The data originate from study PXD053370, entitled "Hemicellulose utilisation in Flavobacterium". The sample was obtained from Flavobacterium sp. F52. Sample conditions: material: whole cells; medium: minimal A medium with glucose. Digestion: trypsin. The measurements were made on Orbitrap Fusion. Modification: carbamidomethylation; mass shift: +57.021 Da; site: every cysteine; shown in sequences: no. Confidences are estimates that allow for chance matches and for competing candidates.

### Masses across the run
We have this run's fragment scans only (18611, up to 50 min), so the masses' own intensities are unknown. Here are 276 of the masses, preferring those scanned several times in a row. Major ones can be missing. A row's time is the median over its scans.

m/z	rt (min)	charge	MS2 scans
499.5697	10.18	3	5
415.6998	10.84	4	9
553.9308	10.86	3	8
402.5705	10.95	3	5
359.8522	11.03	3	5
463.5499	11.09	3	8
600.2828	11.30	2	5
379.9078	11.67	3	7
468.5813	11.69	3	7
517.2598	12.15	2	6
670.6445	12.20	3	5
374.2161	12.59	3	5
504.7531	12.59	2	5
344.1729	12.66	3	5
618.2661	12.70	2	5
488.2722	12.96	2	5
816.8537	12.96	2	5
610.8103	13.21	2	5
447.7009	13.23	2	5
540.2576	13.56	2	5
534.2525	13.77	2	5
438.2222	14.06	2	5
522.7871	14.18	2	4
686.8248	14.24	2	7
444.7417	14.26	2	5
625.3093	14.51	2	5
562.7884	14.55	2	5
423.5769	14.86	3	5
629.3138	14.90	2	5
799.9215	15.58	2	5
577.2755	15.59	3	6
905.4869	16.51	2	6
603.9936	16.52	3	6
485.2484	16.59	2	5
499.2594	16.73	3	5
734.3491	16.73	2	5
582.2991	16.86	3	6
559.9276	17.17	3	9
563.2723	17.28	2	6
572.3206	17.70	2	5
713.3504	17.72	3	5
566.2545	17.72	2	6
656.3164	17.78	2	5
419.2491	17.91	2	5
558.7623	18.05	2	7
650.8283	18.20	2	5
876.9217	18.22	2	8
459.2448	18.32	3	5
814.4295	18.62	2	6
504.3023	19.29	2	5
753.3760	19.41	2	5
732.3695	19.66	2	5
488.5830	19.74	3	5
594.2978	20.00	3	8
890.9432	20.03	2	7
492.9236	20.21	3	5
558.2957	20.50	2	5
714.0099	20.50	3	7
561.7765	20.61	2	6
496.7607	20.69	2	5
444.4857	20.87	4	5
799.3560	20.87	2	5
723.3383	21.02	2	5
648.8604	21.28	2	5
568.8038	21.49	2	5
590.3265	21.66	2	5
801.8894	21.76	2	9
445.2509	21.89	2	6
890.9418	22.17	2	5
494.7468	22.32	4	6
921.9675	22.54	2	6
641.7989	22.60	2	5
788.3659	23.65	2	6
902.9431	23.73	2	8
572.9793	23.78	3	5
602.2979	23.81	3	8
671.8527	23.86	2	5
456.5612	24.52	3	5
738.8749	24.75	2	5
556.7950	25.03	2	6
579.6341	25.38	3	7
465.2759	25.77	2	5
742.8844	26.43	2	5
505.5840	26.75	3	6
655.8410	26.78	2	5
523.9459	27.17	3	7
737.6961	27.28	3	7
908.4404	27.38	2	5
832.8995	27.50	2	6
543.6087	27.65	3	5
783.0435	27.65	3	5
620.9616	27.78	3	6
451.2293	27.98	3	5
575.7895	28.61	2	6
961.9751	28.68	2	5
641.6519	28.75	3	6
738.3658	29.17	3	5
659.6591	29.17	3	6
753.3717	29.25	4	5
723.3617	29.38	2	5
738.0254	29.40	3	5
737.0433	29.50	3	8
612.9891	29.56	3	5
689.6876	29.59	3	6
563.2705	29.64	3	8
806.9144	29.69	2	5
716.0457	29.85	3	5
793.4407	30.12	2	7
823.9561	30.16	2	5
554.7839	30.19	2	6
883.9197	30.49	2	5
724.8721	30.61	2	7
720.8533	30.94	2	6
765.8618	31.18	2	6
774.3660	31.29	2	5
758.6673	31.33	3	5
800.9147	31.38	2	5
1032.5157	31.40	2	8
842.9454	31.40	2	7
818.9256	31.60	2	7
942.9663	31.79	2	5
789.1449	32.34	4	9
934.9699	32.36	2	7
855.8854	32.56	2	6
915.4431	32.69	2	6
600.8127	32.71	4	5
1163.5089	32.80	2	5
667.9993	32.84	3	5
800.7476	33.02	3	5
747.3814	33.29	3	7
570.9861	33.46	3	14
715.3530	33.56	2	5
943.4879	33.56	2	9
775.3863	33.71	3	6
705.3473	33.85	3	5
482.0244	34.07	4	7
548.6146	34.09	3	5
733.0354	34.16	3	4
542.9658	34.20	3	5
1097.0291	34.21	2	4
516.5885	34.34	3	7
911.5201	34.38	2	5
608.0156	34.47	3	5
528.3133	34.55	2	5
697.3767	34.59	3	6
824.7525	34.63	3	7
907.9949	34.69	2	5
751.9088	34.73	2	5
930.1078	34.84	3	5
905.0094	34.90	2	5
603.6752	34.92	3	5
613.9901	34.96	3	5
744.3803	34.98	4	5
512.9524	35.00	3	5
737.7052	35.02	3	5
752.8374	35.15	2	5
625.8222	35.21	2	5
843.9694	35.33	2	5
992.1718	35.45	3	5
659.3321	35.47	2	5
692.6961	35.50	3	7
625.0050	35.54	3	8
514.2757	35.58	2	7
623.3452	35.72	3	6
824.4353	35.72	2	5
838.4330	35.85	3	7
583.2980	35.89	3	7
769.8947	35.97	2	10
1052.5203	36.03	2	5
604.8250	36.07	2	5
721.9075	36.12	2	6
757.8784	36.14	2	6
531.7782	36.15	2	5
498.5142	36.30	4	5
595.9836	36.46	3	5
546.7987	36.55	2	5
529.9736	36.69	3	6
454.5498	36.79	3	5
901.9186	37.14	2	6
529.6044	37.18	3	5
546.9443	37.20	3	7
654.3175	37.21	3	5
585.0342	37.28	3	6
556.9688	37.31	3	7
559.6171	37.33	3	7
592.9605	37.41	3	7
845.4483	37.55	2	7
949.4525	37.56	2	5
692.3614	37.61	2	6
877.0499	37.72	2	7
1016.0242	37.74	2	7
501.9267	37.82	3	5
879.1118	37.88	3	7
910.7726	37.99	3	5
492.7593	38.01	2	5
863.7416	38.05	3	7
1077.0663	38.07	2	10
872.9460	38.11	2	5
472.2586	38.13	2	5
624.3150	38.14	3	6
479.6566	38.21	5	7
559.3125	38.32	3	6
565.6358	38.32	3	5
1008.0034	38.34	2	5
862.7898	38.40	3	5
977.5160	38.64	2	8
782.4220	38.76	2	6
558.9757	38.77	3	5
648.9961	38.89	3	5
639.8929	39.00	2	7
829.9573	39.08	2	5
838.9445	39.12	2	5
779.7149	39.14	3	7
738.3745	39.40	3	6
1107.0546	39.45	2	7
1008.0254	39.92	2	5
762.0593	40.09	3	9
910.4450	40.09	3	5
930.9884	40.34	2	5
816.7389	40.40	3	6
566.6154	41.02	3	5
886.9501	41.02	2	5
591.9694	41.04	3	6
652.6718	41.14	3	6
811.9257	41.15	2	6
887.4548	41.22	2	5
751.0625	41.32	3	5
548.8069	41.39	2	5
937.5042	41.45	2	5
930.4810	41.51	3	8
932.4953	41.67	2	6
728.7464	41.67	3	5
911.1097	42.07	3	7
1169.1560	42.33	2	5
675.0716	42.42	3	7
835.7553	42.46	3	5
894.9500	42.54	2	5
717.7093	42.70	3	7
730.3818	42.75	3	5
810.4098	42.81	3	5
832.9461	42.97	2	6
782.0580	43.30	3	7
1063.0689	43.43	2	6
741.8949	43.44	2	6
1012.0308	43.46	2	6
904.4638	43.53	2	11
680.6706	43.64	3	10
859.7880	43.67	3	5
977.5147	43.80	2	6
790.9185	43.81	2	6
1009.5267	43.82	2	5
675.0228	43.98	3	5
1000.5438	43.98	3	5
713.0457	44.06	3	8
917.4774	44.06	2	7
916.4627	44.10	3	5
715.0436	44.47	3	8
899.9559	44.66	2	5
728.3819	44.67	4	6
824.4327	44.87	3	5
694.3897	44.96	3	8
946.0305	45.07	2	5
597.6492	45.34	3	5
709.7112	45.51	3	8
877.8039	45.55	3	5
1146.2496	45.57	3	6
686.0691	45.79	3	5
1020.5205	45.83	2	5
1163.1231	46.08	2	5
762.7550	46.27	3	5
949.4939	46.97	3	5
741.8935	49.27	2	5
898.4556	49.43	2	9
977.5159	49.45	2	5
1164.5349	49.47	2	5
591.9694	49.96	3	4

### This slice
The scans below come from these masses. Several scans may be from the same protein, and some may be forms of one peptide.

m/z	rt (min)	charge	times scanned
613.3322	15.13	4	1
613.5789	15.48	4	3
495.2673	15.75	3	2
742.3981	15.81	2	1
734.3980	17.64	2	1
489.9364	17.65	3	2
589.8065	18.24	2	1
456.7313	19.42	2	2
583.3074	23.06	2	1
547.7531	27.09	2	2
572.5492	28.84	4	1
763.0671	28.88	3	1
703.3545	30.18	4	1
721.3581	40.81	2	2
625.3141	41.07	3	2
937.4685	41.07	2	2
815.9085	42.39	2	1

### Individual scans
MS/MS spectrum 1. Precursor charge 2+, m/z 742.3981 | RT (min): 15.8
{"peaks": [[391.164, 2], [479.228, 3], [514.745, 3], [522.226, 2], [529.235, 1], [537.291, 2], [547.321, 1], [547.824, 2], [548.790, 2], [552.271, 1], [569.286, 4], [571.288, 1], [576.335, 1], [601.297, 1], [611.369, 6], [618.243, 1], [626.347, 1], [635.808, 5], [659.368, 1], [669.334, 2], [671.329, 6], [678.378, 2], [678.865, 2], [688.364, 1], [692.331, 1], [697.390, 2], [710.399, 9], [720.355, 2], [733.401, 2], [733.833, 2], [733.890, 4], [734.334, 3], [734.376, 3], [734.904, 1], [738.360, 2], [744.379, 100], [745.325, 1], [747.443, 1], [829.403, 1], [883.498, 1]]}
What it could be:
#1 M(ox)DKPIHGITQISK (prob. 90%)
From: Nucleotide-binding universal stress protein, UspA family (SAMN02927916_0292, A0ABY0L555, Flavobacterium anhuiense)
Fragment matches:
  391.164 b3
  547.321 y10++
  569.286 b10++
  576.335 y5
  601.297 b5
  611.369 y11++
  710.399 parent-CH4SO++
  720.355 b6-H2O
  733.401 parent-H2O++
  733.890 parent-NH3++
  738.360 b6
  883.498 y8

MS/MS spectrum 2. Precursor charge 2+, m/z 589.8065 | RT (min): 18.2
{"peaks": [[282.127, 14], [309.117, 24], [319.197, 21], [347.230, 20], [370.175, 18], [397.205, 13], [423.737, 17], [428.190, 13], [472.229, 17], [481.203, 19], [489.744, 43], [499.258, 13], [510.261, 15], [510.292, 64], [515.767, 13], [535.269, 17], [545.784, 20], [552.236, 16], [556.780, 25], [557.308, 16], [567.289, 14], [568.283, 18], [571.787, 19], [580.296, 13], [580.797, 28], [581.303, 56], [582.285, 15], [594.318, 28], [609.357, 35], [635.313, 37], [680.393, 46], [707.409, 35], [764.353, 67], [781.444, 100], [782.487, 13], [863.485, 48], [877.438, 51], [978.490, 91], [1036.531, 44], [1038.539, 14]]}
What it could be:
#1 SLTLETHYSK (prob. 99%)
From: Superoxide dismutase (sodA_1, A0AAC9CY96, Flavobacterium anhuiense)
Fragment matches:
  397.205 y3
  489.744 y8++
  580.797 parent-H2O++
  635.313 y5
  764.353 y6
  877.438 y7
  978.490 y8

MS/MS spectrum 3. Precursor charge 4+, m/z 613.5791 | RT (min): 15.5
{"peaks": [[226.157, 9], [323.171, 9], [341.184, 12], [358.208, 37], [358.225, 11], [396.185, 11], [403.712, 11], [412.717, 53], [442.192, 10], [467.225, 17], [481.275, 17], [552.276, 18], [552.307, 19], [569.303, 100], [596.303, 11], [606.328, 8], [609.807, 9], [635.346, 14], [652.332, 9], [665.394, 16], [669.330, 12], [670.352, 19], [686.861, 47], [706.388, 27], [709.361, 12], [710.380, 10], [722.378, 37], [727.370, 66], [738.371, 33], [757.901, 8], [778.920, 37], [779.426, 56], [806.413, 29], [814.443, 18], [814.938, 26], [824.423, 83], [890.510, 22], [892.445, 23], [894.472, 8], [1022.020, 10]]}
What it could be:
#1 IAPKPGTPGAPKPATGN(deam)APGTPNPNK (prob. 80%)
Fragment matches:
  323.171 int PGAP
  341.184 y3-NH3
  358.208 y3
  403.712 y8-H2O++
  412.717 y8++
  442.192 int PATGN(deam)
  467.225 int PGTPN
  481.275 b16+++
  552.276 y5-NH3
  569.303 y5
  596.303 y19+++
  652.332 y6-H2O
  665.394 b7
  670.352 y6
  709.361 y7-H2O
  727.370 y7
  778.920 b17++
  779.426 b17++ 13C
  806.413 y8-H2O
  814.443 b18++
  814.938 b18++ 13C
  824.423 y8
  890.510 b10

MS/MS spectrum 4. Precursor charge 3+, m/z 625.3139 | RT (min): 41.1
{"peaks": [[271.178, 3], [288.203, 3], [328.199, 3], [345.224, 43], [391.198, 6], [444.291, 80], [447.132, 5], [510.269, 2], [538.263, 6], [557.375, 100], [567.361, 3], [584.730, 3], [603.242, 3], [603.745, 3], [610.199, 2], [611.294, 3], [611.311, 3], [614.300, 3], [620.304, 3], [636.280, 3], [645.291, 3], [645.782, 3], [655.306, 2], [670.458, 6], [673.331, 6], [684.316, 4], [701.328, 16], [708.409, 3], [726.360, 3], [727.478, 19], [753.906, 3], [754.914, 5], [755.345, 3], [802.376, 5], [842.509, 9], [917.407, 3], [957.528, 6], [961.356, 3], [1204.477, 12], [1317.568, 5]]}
What it could be:
#1 DKFFYTDDDGLLVGLR (prob. 99%)
From: Sulfatase (NU08_0747, A0A444W243, Flavobacterium anhuiense)
Fragment matches:
  271.178 y2-NH3
  288.203 y2
  328.199 y3-NH3
  345.224 y3
  391.198 b3
  444.291 y4
  447.132 int TDDD
  510.269 a4
  538.263 b4
  557.375 y5
  670.458 y6
  673.331 a5
  701.328 b5
  727.478 y7
  802.376 b6
  842.509 y8
  917.407 b7
  957.528 y9
  1204.477 b10
  1317.568 b11

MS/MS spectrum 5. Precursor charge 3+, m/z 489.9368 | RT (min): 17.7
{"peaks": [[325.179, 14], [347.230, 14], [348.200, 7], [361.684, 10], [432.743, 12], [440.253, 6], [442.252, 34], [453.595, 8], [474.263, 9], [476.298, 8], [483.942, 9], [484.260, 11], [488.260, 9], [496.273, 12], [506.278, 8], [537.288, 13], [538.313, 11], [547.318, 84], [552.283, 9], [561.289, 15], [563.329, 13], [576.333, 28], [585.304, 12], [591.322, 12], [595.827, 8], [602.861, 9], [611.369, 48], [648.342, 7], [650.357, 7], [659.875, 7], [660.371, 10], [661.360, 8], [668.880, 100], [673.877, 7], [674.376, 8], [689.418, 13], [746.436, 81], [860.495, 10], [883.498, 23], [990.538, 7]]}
Against scan 1, the neutral mass is about 15.99 Da lighter. Shared peaks include that scan's y5, y8, y10++ and y11++. Shifted by that mass, divided by the ion's charge: scan 1's b5 to 585.304, b10++ to 561.289.
What it could be:
#1 MDKPIHGITQISK (prob. 99%)
From: Nucleotide-binding universal stress protein, UspA family (SAMN02927916_0292, A0ABY0L555, Flavobacterium anhuiense)
Fragment matches:
  347.230 y3
  348.200 int PIH
  361.684 b6++
  442.252 y8++
  476.298 int KPIH
  484.260 parent-NH3+++
  488.260 b9-H2O++
  538.313 y10-H2O++
  547.318 y10++
  552.283 b10-H2O++
  561.289 b10++
  576.333 y5
  585.304 b5
  602.861 y11-NH3++
  611.369 y11++
  659.875 y12-H2O++
  660.371 y12-NH3++
  668.880 y12++
  689.418 y6
  746.436 y7
  883.498 y8

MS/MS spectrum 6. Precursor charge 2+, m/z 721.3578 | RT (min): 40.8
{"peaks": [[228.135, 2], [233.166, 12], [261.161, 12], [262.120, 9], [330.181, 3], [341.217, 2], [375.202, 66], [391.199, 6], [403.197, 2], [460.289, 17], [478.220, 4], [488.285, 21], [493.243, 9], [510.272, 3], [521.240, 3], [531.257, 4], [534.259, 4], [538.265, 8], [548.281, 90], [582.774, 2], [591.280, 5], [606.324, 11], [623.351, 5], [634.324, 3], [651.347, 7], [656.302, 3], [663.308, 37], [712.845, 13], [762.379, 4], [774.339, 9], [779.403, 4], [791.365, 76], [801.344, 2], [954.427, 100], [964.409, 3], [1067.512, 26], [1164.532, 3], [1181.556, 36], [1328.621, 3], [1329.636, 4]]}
What it could be:
#1 IFNLYQDPFER (prob. 99%)
From: Sulfatase (NU08_0747, A0A444W243, Flavobacterium anhuiense)
Fragment matches:
  228.135 int NL
  233.166 a2
  261.161 b2
  262.120 int FN
  375.202 b3
  391.199 int NLY
  460.289 a4
  488.285 b4
  531.257 y4-NH3
  534.259 y8++
  538.265 int FNLY
  548.281 y4
  591.280 y9++
  623.351 a5
  634.324 b5-NH3
  651.347 b5
  656.302 y10-NH3++
  663.308 y5
  712.845 parent-NH3++
  762.379 b6-NH3
  774.339 y6-NH3
  779.403 b6
  791.365 y6
  954.427 y7
  1067.512 y8
  1164.532 y9-NH3
  1181.556 y9
  1328.621 y10
  1329.636 y10 13C

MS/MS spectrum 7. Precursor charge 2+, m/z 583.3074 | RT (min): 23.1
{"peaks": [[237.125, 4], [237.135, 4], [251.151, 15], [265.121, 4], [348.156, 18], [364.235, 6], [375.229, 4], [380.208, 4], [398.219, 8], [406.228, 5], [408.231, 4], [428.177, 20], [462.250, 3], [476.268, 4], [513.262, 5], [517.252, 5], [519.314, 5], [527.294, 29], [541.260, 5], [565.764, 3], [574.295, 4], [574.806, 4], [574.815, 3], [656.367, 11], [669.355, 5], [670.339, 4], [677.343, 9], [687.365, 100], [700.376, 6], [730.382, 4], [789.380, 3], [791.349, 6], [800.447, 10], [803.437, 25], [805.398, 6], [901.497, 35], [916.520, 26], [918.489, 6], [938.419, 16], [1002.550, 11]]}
What it could be:
#1 YTTLPNTDIK (prob. 99%)
From: Protein tas (NU08_2996, A0A444VX19, Flavobacterium anhuiense)
Fragment matches:
  237.125 a2
  265.121 b2
  348.156 b3-H2O
  375.229 y3
  428.177 int PNTD
  476.268 y4
  541.260 int PNTDI
  574.295 parent-H2O++
  574.806 parent-NH3++
  669.355 y6-H2O
  670.339 y6-NH3
  687.365 y6
  800.447 y7
  901.497 y8
  1002.550 y9
Likely also present: LHIFHLSTAK [z=2] - b2 251.151, b3 364.235, y4 406.228, y5 519.314, y6 656.367, y7 803.437, y8 916.520

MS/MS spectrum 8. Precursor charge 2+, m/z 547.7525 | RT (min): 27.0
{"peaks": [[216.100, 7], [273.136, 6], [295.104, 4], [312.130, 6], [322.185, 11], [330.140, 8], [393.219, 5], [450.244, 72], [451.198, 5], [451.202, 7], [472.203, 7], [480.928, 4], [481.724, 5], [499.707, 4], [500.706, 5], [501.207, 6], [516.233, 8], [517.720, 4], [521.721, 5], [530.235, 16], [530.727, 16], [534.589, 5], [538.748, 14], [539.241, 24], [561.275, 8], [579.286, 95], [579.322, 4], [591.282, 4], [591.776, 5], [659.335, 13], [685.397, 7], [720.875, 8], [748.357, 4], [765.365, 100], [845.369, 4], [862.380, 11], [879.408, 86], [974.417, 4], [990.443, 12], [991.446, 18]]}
What it could be:
#1 NTNWEGAFR (prob. 99%)
From: Sulfatase (NU08_0747, A0A444W243, Flavobacterium anhuiense)
Fragment matches:
  216.100 b2
  312.130 b3-H2O
  322.185 y2
  330.140 b3
  393.219 y3
  450.244 y4
  481.724 y8-H2O++
  538.748 parent-H2O++
  539.241 parent-NH3++
  561.275 y5-H2O
  579.286 y5
  765.365 y6
  862.380 y7-NH3
  879.408 y7

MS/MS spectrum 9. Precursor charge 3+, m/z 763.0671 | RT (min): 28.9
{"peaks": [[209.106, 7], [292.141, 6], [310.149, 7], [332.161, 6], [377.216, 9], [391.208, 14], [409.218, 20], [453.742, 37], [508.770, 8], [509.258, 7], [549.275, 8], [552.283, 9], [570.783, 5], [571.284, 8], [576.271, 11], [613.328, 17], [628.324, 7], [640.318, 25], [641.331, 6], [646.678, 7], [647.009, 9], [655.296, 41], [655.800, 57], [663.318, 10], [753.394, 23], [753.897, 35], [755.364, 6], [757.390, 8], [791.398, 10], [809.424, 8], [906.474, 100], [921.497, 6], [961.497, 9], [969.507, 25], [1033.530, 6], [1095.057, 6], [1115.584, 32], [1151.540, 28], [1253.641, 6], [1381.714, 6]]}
What it could be:
#1 VSYPITHIDNIQPGSIGHNPK (prob. 90%)
Fragment matches:
  332.161 b3-H2O
  453.742 y9++
  508.770 y10-H2O++
  509.258 y10-NH3++
  549.275 int PGSIGH
  552.283 y5
  570.783 b10++
  646.678 y18+++
  647.009 y18+++ 13C
  757.390 parent-NH3+++
  791.398 y8-H2O
  809.424 y8
  906.474 y9
  969.507 y18++
  1253.641 b11
  1381.714 b12

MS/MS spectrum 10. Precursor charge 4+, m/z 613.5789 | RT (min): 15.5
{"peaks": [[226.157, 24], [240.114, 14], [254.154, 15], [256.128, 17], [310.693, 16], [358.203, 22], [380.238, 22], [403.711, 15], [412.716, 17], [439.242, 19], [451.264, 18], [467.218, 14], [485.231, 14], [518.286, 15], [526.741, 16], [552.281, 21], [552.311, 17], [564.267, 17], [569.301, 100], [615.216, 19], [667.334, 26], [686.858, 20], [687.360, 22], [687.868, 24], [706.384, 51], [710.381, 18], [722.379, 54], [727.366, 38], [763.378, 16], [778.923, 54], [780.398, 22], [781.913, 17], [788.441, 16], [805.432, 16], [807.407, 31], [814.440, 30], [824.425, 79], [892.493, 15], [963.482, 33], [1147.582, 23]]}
What it could be:
#1 IAPKPGTPGAPKPATGN(deam)APGTPNPNK (prob. 40%)
Fragment matches:
  256.128 int PGT
  358.203 y3
  403.711 y8-H2O++
  412.716 y8++
  451.264 int PGAPK
  552.281 y5-NH3
  552.311 int PKPATG
  569.301 y5
  727.366 y7
  778.923 b17++
  805.432 b18-H2O++
  807.407 y8-NH3
  814.440 b18++
  824.425 y8

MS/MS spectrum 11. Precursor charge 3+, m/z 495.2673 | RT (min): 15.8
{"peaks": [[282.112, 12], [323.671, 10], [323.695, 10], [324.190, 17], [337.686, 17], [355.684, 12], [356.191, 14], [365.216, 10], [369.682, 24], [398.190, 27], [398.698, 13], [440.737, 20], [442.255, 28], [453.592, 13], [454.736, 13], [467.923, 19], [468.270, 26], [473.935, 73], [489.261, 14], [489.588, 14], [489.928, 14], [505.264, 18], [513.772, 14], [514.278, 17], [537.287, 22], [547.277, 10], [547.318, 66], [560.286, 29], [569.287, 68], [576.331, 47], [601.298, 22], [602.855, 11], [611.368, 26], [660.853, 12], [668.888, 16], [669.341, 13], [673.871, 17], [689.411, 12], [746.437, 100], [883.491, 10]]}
The same neutral mass as scan 1, at another charge and at about the same time. The peaks in common include scan 1's b5, b10++, y5, y8, y10++ and y11++.
What it could be:
#1 M(ox)DKPIHGITQISK (prob. 99%)
From: Nucleotide-binding universal stress protein, UspA family (SAMN02927916_0292, A0ABY0L555, Flavobacterium anhuiense)
Fragment matches:
  365.216 y7-NH3++
  369.682 b6++
  398.190 b7++
  442.255 y8++
  454.736 b8++
  473.935 parent-CH4SO+++
  489.261 parent-H2O+++
  489.588 parent-NH3+++
  505.264 b9++
  547.318 y10++
  560.286 b10-H2O++
  569.287 b10++
  576.331 y5
  601.298 b5
  602.855 y11-NH3++
  611.368 y11++
  668.888 y12++
  669.341 b12++
  689.411 y6
  746.437 y7
  883.491 y8

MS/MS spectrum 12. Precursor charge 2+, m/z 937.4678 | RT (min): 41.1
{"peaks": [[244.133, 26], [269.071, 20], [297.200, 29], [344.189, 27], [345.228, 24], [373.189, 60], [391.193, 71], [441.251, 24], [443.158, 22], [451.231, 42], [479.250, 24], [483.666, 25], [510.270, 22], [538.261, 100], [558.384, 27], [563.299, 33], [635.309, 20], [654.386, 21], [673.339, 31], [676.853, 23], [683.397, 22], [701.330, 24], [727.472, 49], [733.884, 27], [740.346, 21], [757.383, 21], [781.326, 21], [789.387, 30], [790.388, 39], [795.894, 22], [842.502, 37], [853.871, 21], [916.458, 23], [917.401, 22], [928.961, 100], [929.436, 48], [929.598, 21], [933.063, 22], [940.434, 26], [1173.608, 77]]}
Same neutral mass as scan 4, at another charge and at about the same time. Recurring here: scan 4's b3, b4, b5, b7, y3, y7 and y8.
What it could be:
#1 DKFFYTDDDGLLVGLR (prob. 99%)
From: Sulfatase (NU08_0747, A0A444W243, Flavobacterium anhuiense)
Fragment matches:
  244.133 b2
  345.228 y3
  373.189 b3-H2O
  391.193 b3
  510.270 a4
  538.261 b4
  701.330 b5
  727.472 y7
  842.502 y8
  917.401 b7
  928.961 parent-NH3++
  1173.608 y11

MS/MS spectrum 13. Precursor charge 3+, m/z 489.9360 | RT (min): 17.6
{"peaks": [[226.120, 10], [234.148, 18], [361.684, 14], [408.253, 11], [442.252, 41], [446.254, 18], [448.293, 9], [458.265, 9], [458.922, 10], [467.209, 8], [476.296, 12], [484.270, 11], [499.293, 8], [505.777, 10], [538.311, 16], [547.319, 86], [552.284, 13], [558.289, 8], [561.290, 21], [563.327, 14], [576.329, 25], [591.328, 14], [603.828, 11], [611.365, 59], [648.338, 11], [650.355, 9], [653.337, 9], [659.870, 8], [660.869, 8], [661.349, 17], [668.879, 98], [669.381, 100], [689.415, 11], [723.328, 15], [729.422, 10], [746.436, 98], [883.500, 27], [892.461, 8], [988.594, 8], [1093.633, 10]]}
The same precursor as scan 5 and at about the same time. The peaks in common include scan 5's y5, y6, y7, y8, y8++, y10++, y11++ and y12++.
What it could be:
#1 MDKPIHGITQISK (prob. 99%)
From: Nucleotide-binding universal stress protein, UspA family (SAMN02927916_0292, A0ABY0L555, Flavobacterium anhuiense)
Fragment matches:
  234.148 y2
  361.684 b6++
  442.252 y8++
  446.254 y12+++
  458.265 y4-NH3
  476.296 int KPIH
  538.311 y10-H2O++
  547.319 y10++
  552.284 b10-H2O++
  561.290 b10++
  576.329 y5
  611.365 y11++
  659.870 y12-H2O++
  661.349 b12++
  668.879 y12++
  669.381 y12++ 13C
  689.415 y6
  746.436 y7
  883.500 y8
  892.461 b8
  1093.633 y10

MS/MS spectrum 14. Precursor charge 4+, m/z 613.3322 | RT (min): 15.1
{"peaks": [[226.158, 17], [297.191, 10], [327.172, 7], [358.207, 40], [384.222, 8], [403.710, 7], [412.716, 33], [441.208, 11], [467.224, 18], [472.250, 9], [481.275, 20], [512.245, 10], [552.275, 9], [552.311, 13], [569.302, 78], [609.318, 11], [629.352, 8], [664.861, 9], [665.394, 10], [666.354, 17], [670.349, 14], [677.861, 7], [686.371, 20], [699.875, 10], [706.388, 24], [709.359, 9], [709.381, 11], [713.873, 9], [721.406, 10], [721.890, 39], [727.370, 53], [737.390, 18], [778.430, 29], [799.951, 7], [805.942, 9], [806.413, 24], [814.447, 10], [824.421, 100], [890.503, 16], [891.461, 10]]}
What it could be:
#1 IAPKPGTPGAPKPATGNAPGTPNPNK (prob. 90%)
Fragment matches:
  297.191 int APK
  358.207 y3
  384.222 int KPGT
  403.710 y8-H2O++
  412.716 y8++
  441.208 int PATGN
  467.224 int PGTPN
  472.250 y4
  481.275 b16+++
  512.245 int PATGNA
  552.275 y5-NH3
  552.311 int PKPATG
  569.302 y5
  665.394 b7
  670.349 y6
  709.359 y7-H2O
  721.406 b16++
  727.370 y7
  778.430 b17++
  806.413 y8-H2O
  824.421 y8
  890.503 b10

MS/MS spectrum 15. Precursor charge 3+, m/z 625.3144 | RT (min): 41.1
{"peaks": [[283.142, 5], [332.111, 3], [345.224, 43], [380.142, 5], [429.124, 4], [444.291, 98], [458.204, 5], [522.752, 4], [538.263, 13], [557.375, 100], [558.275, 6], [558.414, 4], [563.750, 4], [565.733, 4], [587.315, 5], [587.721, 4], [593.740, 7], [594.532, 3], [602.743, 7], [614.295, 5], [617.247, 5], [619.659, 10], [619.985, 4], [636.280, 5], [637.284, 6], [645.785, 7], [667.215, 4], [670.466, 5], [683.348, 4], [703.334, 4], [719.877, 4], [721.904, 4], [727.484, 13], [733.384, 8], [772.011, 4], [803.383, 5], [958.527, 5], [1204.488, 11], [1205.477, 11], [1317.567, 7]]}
Same neutral mass as scan 12, in a different charge state and at about the same time. Recurring here: that scan's b4, y3 and y7.
What it could be:
#1 DKFFYTDDDGLLVGLR (prob. 90%)
From: Sulfatase (NU08_0747, A0A444W243, Flavobacterium anhuiense)
Fragment matches:
  332.111 int TDD
  345.224 y3
  380.142 int YTD
  444.291 y4
  458.204 int FFY
  538.263 b4
  557.375 y5
  587.315 y11++
  593.740 b10-H2O++
  602.743 b10++
  670.466 y6
  727.484 y7
  733.384 y13-H2O++
  1204.488 b10
  1317.567 b11

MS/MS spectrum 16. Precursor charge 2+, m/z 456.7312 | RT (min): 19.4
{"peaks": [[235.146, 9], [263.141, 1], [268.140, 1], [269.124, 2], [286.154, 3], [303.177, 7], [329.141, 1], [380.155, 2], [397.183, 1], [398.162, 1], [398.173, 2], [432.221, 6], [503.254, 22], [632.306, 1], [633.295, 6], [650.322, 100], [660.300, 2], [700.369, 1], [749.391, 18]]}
What it could be:
#1 YVFAEQR (prob. 99%)
From: Sulfatase (NU08_0747, A0A444W243, Flavobacterium anhuiense)
Fragment matches:
  235.146 a2
  263.141 b2
  286.154 y2-NH3
  303.177 y2
  432.221 y3
  503.254 y4
  632.306 y5-H2O
  633.295 y5-NH3
  650.322 y5
  749.391 y6

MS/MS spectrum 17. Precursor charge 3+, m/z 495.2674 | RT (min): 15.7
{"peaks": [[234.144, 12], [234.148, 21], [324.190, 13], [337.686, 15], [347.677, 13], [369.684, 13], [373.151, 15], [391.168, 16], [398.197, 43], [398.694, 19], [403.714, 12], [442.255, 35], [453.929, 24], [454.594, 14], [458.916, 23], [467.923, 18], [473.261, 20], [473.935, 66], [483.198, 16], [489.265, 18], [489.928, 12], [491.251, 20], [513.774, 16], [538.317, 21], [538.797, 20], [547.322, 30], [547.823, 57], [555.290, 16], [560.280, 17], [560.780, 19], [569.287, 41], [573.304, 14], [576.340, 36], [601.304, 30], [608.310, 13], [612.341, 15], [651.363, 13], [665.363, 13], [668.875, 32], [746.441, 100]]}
Same precursor as scan 11 and at about the same time. Recurring here: scan 11's b6++, b7++, b10++, y5, y7, y8++, y10++ and y12++.
What it could be:
#1 M(ox)DKPIHGITQISK (prob. 99%)
From: Nucleotide-binding universal stress protein, UspA family (SAMN02927916_0292, A0ABY0L555, Flavobacterium anhuiense)
Fragment matches:
  234.144 y2
  369.684 b6++
  373.151 b3-H2O
  391.168 b3
  398.197 b7++
  442.255 y8++
  473.935 parent-CH4SO+++
  489.265 parent-H2O+++
  538.317 y10-H2O++
  547.322 y10++
  560.280 b10-H2O++
  560.780 b10-NH3++
  569.287 b10++
  573.304 a5
  576.340 y5
  601.304 b5
  668.875 y12++
  746.441 y7

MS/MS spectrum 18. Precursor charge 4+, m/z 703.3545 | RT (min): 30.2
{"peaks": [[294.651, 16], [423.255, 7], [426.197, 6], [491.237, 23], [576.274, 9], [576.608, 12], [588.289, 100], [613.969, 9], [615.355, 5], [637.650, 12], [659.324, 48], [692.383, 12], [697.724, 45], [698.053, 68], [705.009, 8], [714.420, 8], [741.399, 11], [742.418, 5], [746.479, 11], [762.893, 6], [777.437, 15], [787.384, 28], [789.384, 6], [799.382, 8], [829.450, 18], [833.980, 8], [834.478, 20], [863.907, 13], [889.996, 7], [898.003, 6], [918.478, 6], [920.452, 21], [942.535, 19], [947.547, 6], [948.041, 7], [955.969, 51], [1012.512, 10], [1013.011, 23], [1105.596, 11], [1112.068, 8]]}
What it could be:
#1 GILSTHLHSEGQHAEELALQAPGMGAR (prob. 90%)
Fragment matches:
  294.651 y6++
  491.237 y5
  576.274 b16+++
  576.608 b16+++ 13C
  588.289 y6
  613.969 b17+++
  637.650 b18+++
  659.324 y7
  787.384 y8
  799.382 b15++
  863.907 b16++
  920.452 b17++
  955.969 b18++
  1012.512 b19++
  1013.011 b19++ 13C
  1112.068 b21++

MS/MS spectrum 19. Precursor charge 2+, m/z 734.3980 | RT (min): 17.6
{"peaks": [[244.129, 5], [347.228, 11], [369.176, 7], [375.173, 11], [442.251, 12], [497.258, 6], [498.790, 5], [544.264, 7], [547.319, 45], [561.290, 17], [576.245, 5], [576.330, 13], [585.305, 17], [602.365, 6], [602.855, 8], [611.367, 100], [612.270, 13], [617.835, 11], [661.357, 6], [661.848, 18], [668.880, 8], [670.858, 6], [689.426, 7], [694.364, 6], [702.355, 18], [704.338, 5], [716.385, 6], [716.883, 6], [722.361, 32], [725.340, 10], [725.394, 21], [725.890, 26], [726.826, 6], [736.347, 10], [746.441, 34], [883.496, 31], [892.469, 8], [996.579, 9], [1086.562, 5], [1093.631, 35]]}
Same neutral mass as scan 13, in a different charge state and at about the same time. Recurring here: that scan's y5, y7, y8, y8++, y10, y10++, y11++ and y12++.
What it could be:
#1 MDKPIHGITQISK (prob. 99%)
From: Nucleotide-binding universal stress protein, UspA family (SAMN02927916_0292, A0ABY0L555, Flavobacterium anhuiense)
Fragment matches:
  244.129 int DK
  347.228 y3
  375.173 b3
  442.251 y8++
  497.258 b9++
  498.790 y9++
  547.319 y10++
  561.290 b10++
  576.330 y5
  585.305 b5
  602.365 y11-H2O++
  602.855 y11-NH3++
  611.367 y11++
  617.835 b11++
  668.880 y12++
  694.364 a6
  722.361 b6
  725.394 parent-H2O++
  725.890 parent-NH3++
  746.441 y7
  883.496 y8
  892.469 b8
  996.579 y9
  1093.631 y10

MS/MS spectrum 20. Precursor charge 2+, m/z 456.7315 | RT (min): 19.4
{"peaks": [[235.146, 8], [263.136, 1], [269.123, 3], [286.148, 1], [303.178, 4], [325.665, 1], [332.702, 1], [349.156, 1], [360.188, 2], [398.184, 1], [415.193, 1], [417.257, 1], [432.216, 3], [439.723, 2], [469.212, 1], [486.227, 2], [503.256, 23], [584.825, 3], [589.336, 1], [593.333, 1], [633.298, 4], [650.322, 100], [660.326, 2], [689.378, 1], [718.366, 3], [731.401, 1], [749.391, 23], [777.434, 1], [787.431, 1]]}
Same precursor as scan 16 and at about the same time. The peaks in common include that scan's b2, y2, y3, y4, y5 and y6.
What it could be:
#1 YVFAEQR (prob. 99%)
From: Sulfatase (NU08_0747, A0A444W243, Flavobacterium anhuiense)
Fragment matches:
  235.146 a2
  263.136 b2
  286.148 y2-NH3
  303.178 y2
  325.665 y5++
  415.193 y3-NH3
  432.216 y3
  486.227 y4-NH3
  503.256 y4
  633.298 y5-NH3
  650.322 y5
  749.391 y6

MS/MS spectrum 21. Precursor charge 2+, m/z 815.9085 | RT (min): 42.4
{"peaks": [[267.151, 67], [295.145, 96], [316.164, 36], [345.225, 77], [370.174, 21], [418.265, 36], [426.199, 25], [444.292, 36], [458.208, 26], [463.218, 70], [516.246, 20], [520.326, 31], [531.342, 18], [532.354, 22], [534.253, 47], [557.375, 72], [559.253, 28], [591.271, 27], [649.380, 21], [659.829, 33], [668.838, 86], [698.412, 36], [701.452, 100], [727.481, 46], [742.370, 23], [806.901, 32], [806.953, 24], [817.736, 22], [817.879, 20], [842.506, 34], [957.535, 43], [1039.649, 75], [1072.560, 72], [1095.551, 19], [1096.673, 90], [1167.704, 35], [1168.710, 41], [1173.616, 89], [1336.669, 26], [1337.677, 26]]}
Compared with scan 4, this peptide measures about 243.12 Da lighter. Recurring here: that scan's y3, y4, y5, y7, y8 and y9. Shifted by that mass: that scan's b4 to 295.145 (b2 here), b5 to 458.208 (b3 here), b6 to 559.253 (b4 here).
What it could be:
#1 FFYTDDDGLLVGLR (prob. 99%)
From: Sulfatase (NU08_0747, A0A444W243, Flavobacterium anhuiense)
Fragment matches:
  267.151 a2
  295.145 b2
  345.225 y3
  444.292 y4
  458.208 b3
  557.375 y5
  559.253 b4
  659.829 y12-H2O++
  668.838 y12++
  727.481 y7
  742.370 y13++
  806.901 parent-H2O++
  842.506 y8
  957.535 y9
  1072.560 y10
  1173.616 y11
  1336.669 y12
  1337.677 y12 13C
Likely also present: FSVEAGPQLGILLSAK [z=2] - y4 418.265, b4 463.218, b5 534.253, y7 701.452, y10 1039.649, y11 1096.673, y12 1167.704

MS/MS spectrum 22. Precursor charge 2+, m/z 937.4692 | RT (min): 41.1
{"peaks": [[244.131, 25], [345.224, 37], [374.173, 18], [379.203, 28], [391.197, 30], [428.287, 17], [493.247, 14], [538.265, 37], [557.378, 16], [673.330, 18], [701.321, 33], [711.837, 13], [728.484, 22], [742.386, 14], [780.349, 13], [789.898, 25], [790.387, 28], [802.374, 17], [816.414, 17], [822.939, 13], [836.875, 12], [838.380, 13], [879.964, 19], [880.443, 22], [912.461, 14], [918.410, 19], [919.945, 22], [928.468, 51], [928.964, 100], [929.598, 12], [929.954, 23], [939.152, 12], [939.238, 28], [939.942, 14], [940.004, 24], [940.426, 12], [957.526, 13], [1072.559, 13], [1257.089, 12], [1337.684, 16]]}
Same neutral mass as scan 15, in a different charge state and at about the same time. The peaks in common include that scan's b4, y3 and y5.
What it could be:
#1 DKFFYTDDDGLLVGLR (prob. 99%)
From: Sulfatase (NU08_0747, A0A444W243, Flavobacterium anhuiense)
Fragment matches:
  244.131 b2
  345.224 y3
  374.173 b3-NH3
  391.197 b3
  538.265 b4
  557.378 y5
  673.330 a5
  701.321 b5
  742.386 y13++
  802.374 b6
  879.964 y15++
  928.468 parent-H2O++
  928.964 parent-NH3++
  957.526 y9
  1072.559 y10

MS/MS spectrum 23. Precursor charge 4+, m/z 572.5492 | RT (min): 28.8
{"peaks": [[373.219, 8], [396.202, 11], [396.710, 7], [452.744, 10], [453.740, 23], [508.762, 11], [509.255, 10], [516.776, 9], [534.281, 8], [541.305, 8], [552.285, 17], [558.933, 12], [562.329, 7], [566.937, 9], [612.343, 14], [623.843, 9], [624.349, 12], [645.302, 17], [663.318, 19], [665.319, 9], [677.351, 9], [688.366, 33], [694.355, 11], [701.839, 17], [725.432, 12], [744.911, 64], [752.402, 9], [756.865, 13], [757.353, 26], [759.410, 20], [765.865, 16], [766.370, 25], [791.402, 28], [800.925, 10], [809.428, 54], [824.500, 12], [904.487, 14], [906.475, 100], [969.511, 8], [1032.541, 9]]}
The same neutral mass as scan 9, in a different charge state and at about the same time. The peaks in common include that scan's y5, y8, y9, y9++ and y18++.
What it could be:
#1 VSYPITHIDNIQPGSIGHNPK (prob. 90%)
Fragment matches:
  453.740 y9++
  508.762 y10-H2O++
  509.255 y10-NH3++
  552.285 y5
  562.329 int PITHI
  752.402 y7
  809.428 y8
  906.475 y9
  969.511 y18++

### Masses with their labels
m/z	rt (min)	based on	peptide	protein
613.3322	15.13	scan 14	IAPKPGTPGAPKPATGNAPGTPNPNK	-
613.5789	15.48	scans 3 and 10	IAPKPGTPGAPKPATGN(deam)APGTPNPNK (uncertain)	-
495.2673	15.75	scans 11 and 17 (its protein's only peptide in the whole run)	M(ox)DKPIHGITQISK	Nucleotide-binding universal stress protein, UspA family (A0ABY0L555) (rests on one peptide)
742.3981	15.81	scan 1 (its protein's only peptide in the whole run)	M(ox)DKPIHGITQISK	Nucleotide-binding universal stress protein, UspA family (A0ABY0L555) (rests on one peptide)
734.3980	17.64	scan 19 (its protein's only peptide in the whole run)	MDKPIHGITQISK	Nucleotide-binding universal stress protein, UspA family (A0ABY0L555) (rests on one peptide)
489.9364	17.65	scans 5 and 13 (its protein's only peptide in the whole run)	MDKPIHGITQISK	Nucleotide-binding universal stress protein, UspA family (A0ABY0L555) (rests on one peptide)
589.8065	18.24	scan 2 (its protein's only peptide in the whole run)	SLTLETHYSK	Superoxide dismutase (A0AAC9CY96) (rests on one peptide)
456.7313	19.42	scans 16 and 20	YVFAEQR	Sulfatase (A0A444W243)
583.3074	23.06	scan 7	YTTLPNTDIK	Protein tas (A0A444VX19)
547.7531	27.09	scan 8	NTNWEGAFR	Sulfatase (A0A444W243)
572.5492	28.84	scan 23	VSYPITHIDNIQPGSIGHNPK	-
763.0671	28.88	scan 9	VSYPITHIDNIQPGSIGHNPK	-
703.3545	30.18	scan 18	GILSTHLHSEGQHAEELALQAPGMGAR	-
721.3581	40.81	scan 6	IFNLYQDPFER	Sulfatase (A0A444W243)
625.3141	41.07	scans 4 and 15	DKFFYTDDDGLLVGLR	Sulfatase (A0A444W243)
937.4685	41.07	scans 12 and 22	DKFFYTDDDGLLVGLR	Sulfatase (A0A444W243)
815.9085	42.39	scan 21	FFYTDDDGLLVGLR	Sulfatase (A0A444W243)

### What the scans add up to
- Scans 4, 6, 8, 12, 15, 16, 20, 21 and 22: 5 peptides of Sulfatase (NU08_0747, A0A444W243, Flavobacterium anhuiense). These scans cover residues 334-342, 419-434, 440-446 and 466-476 of its 559 residues.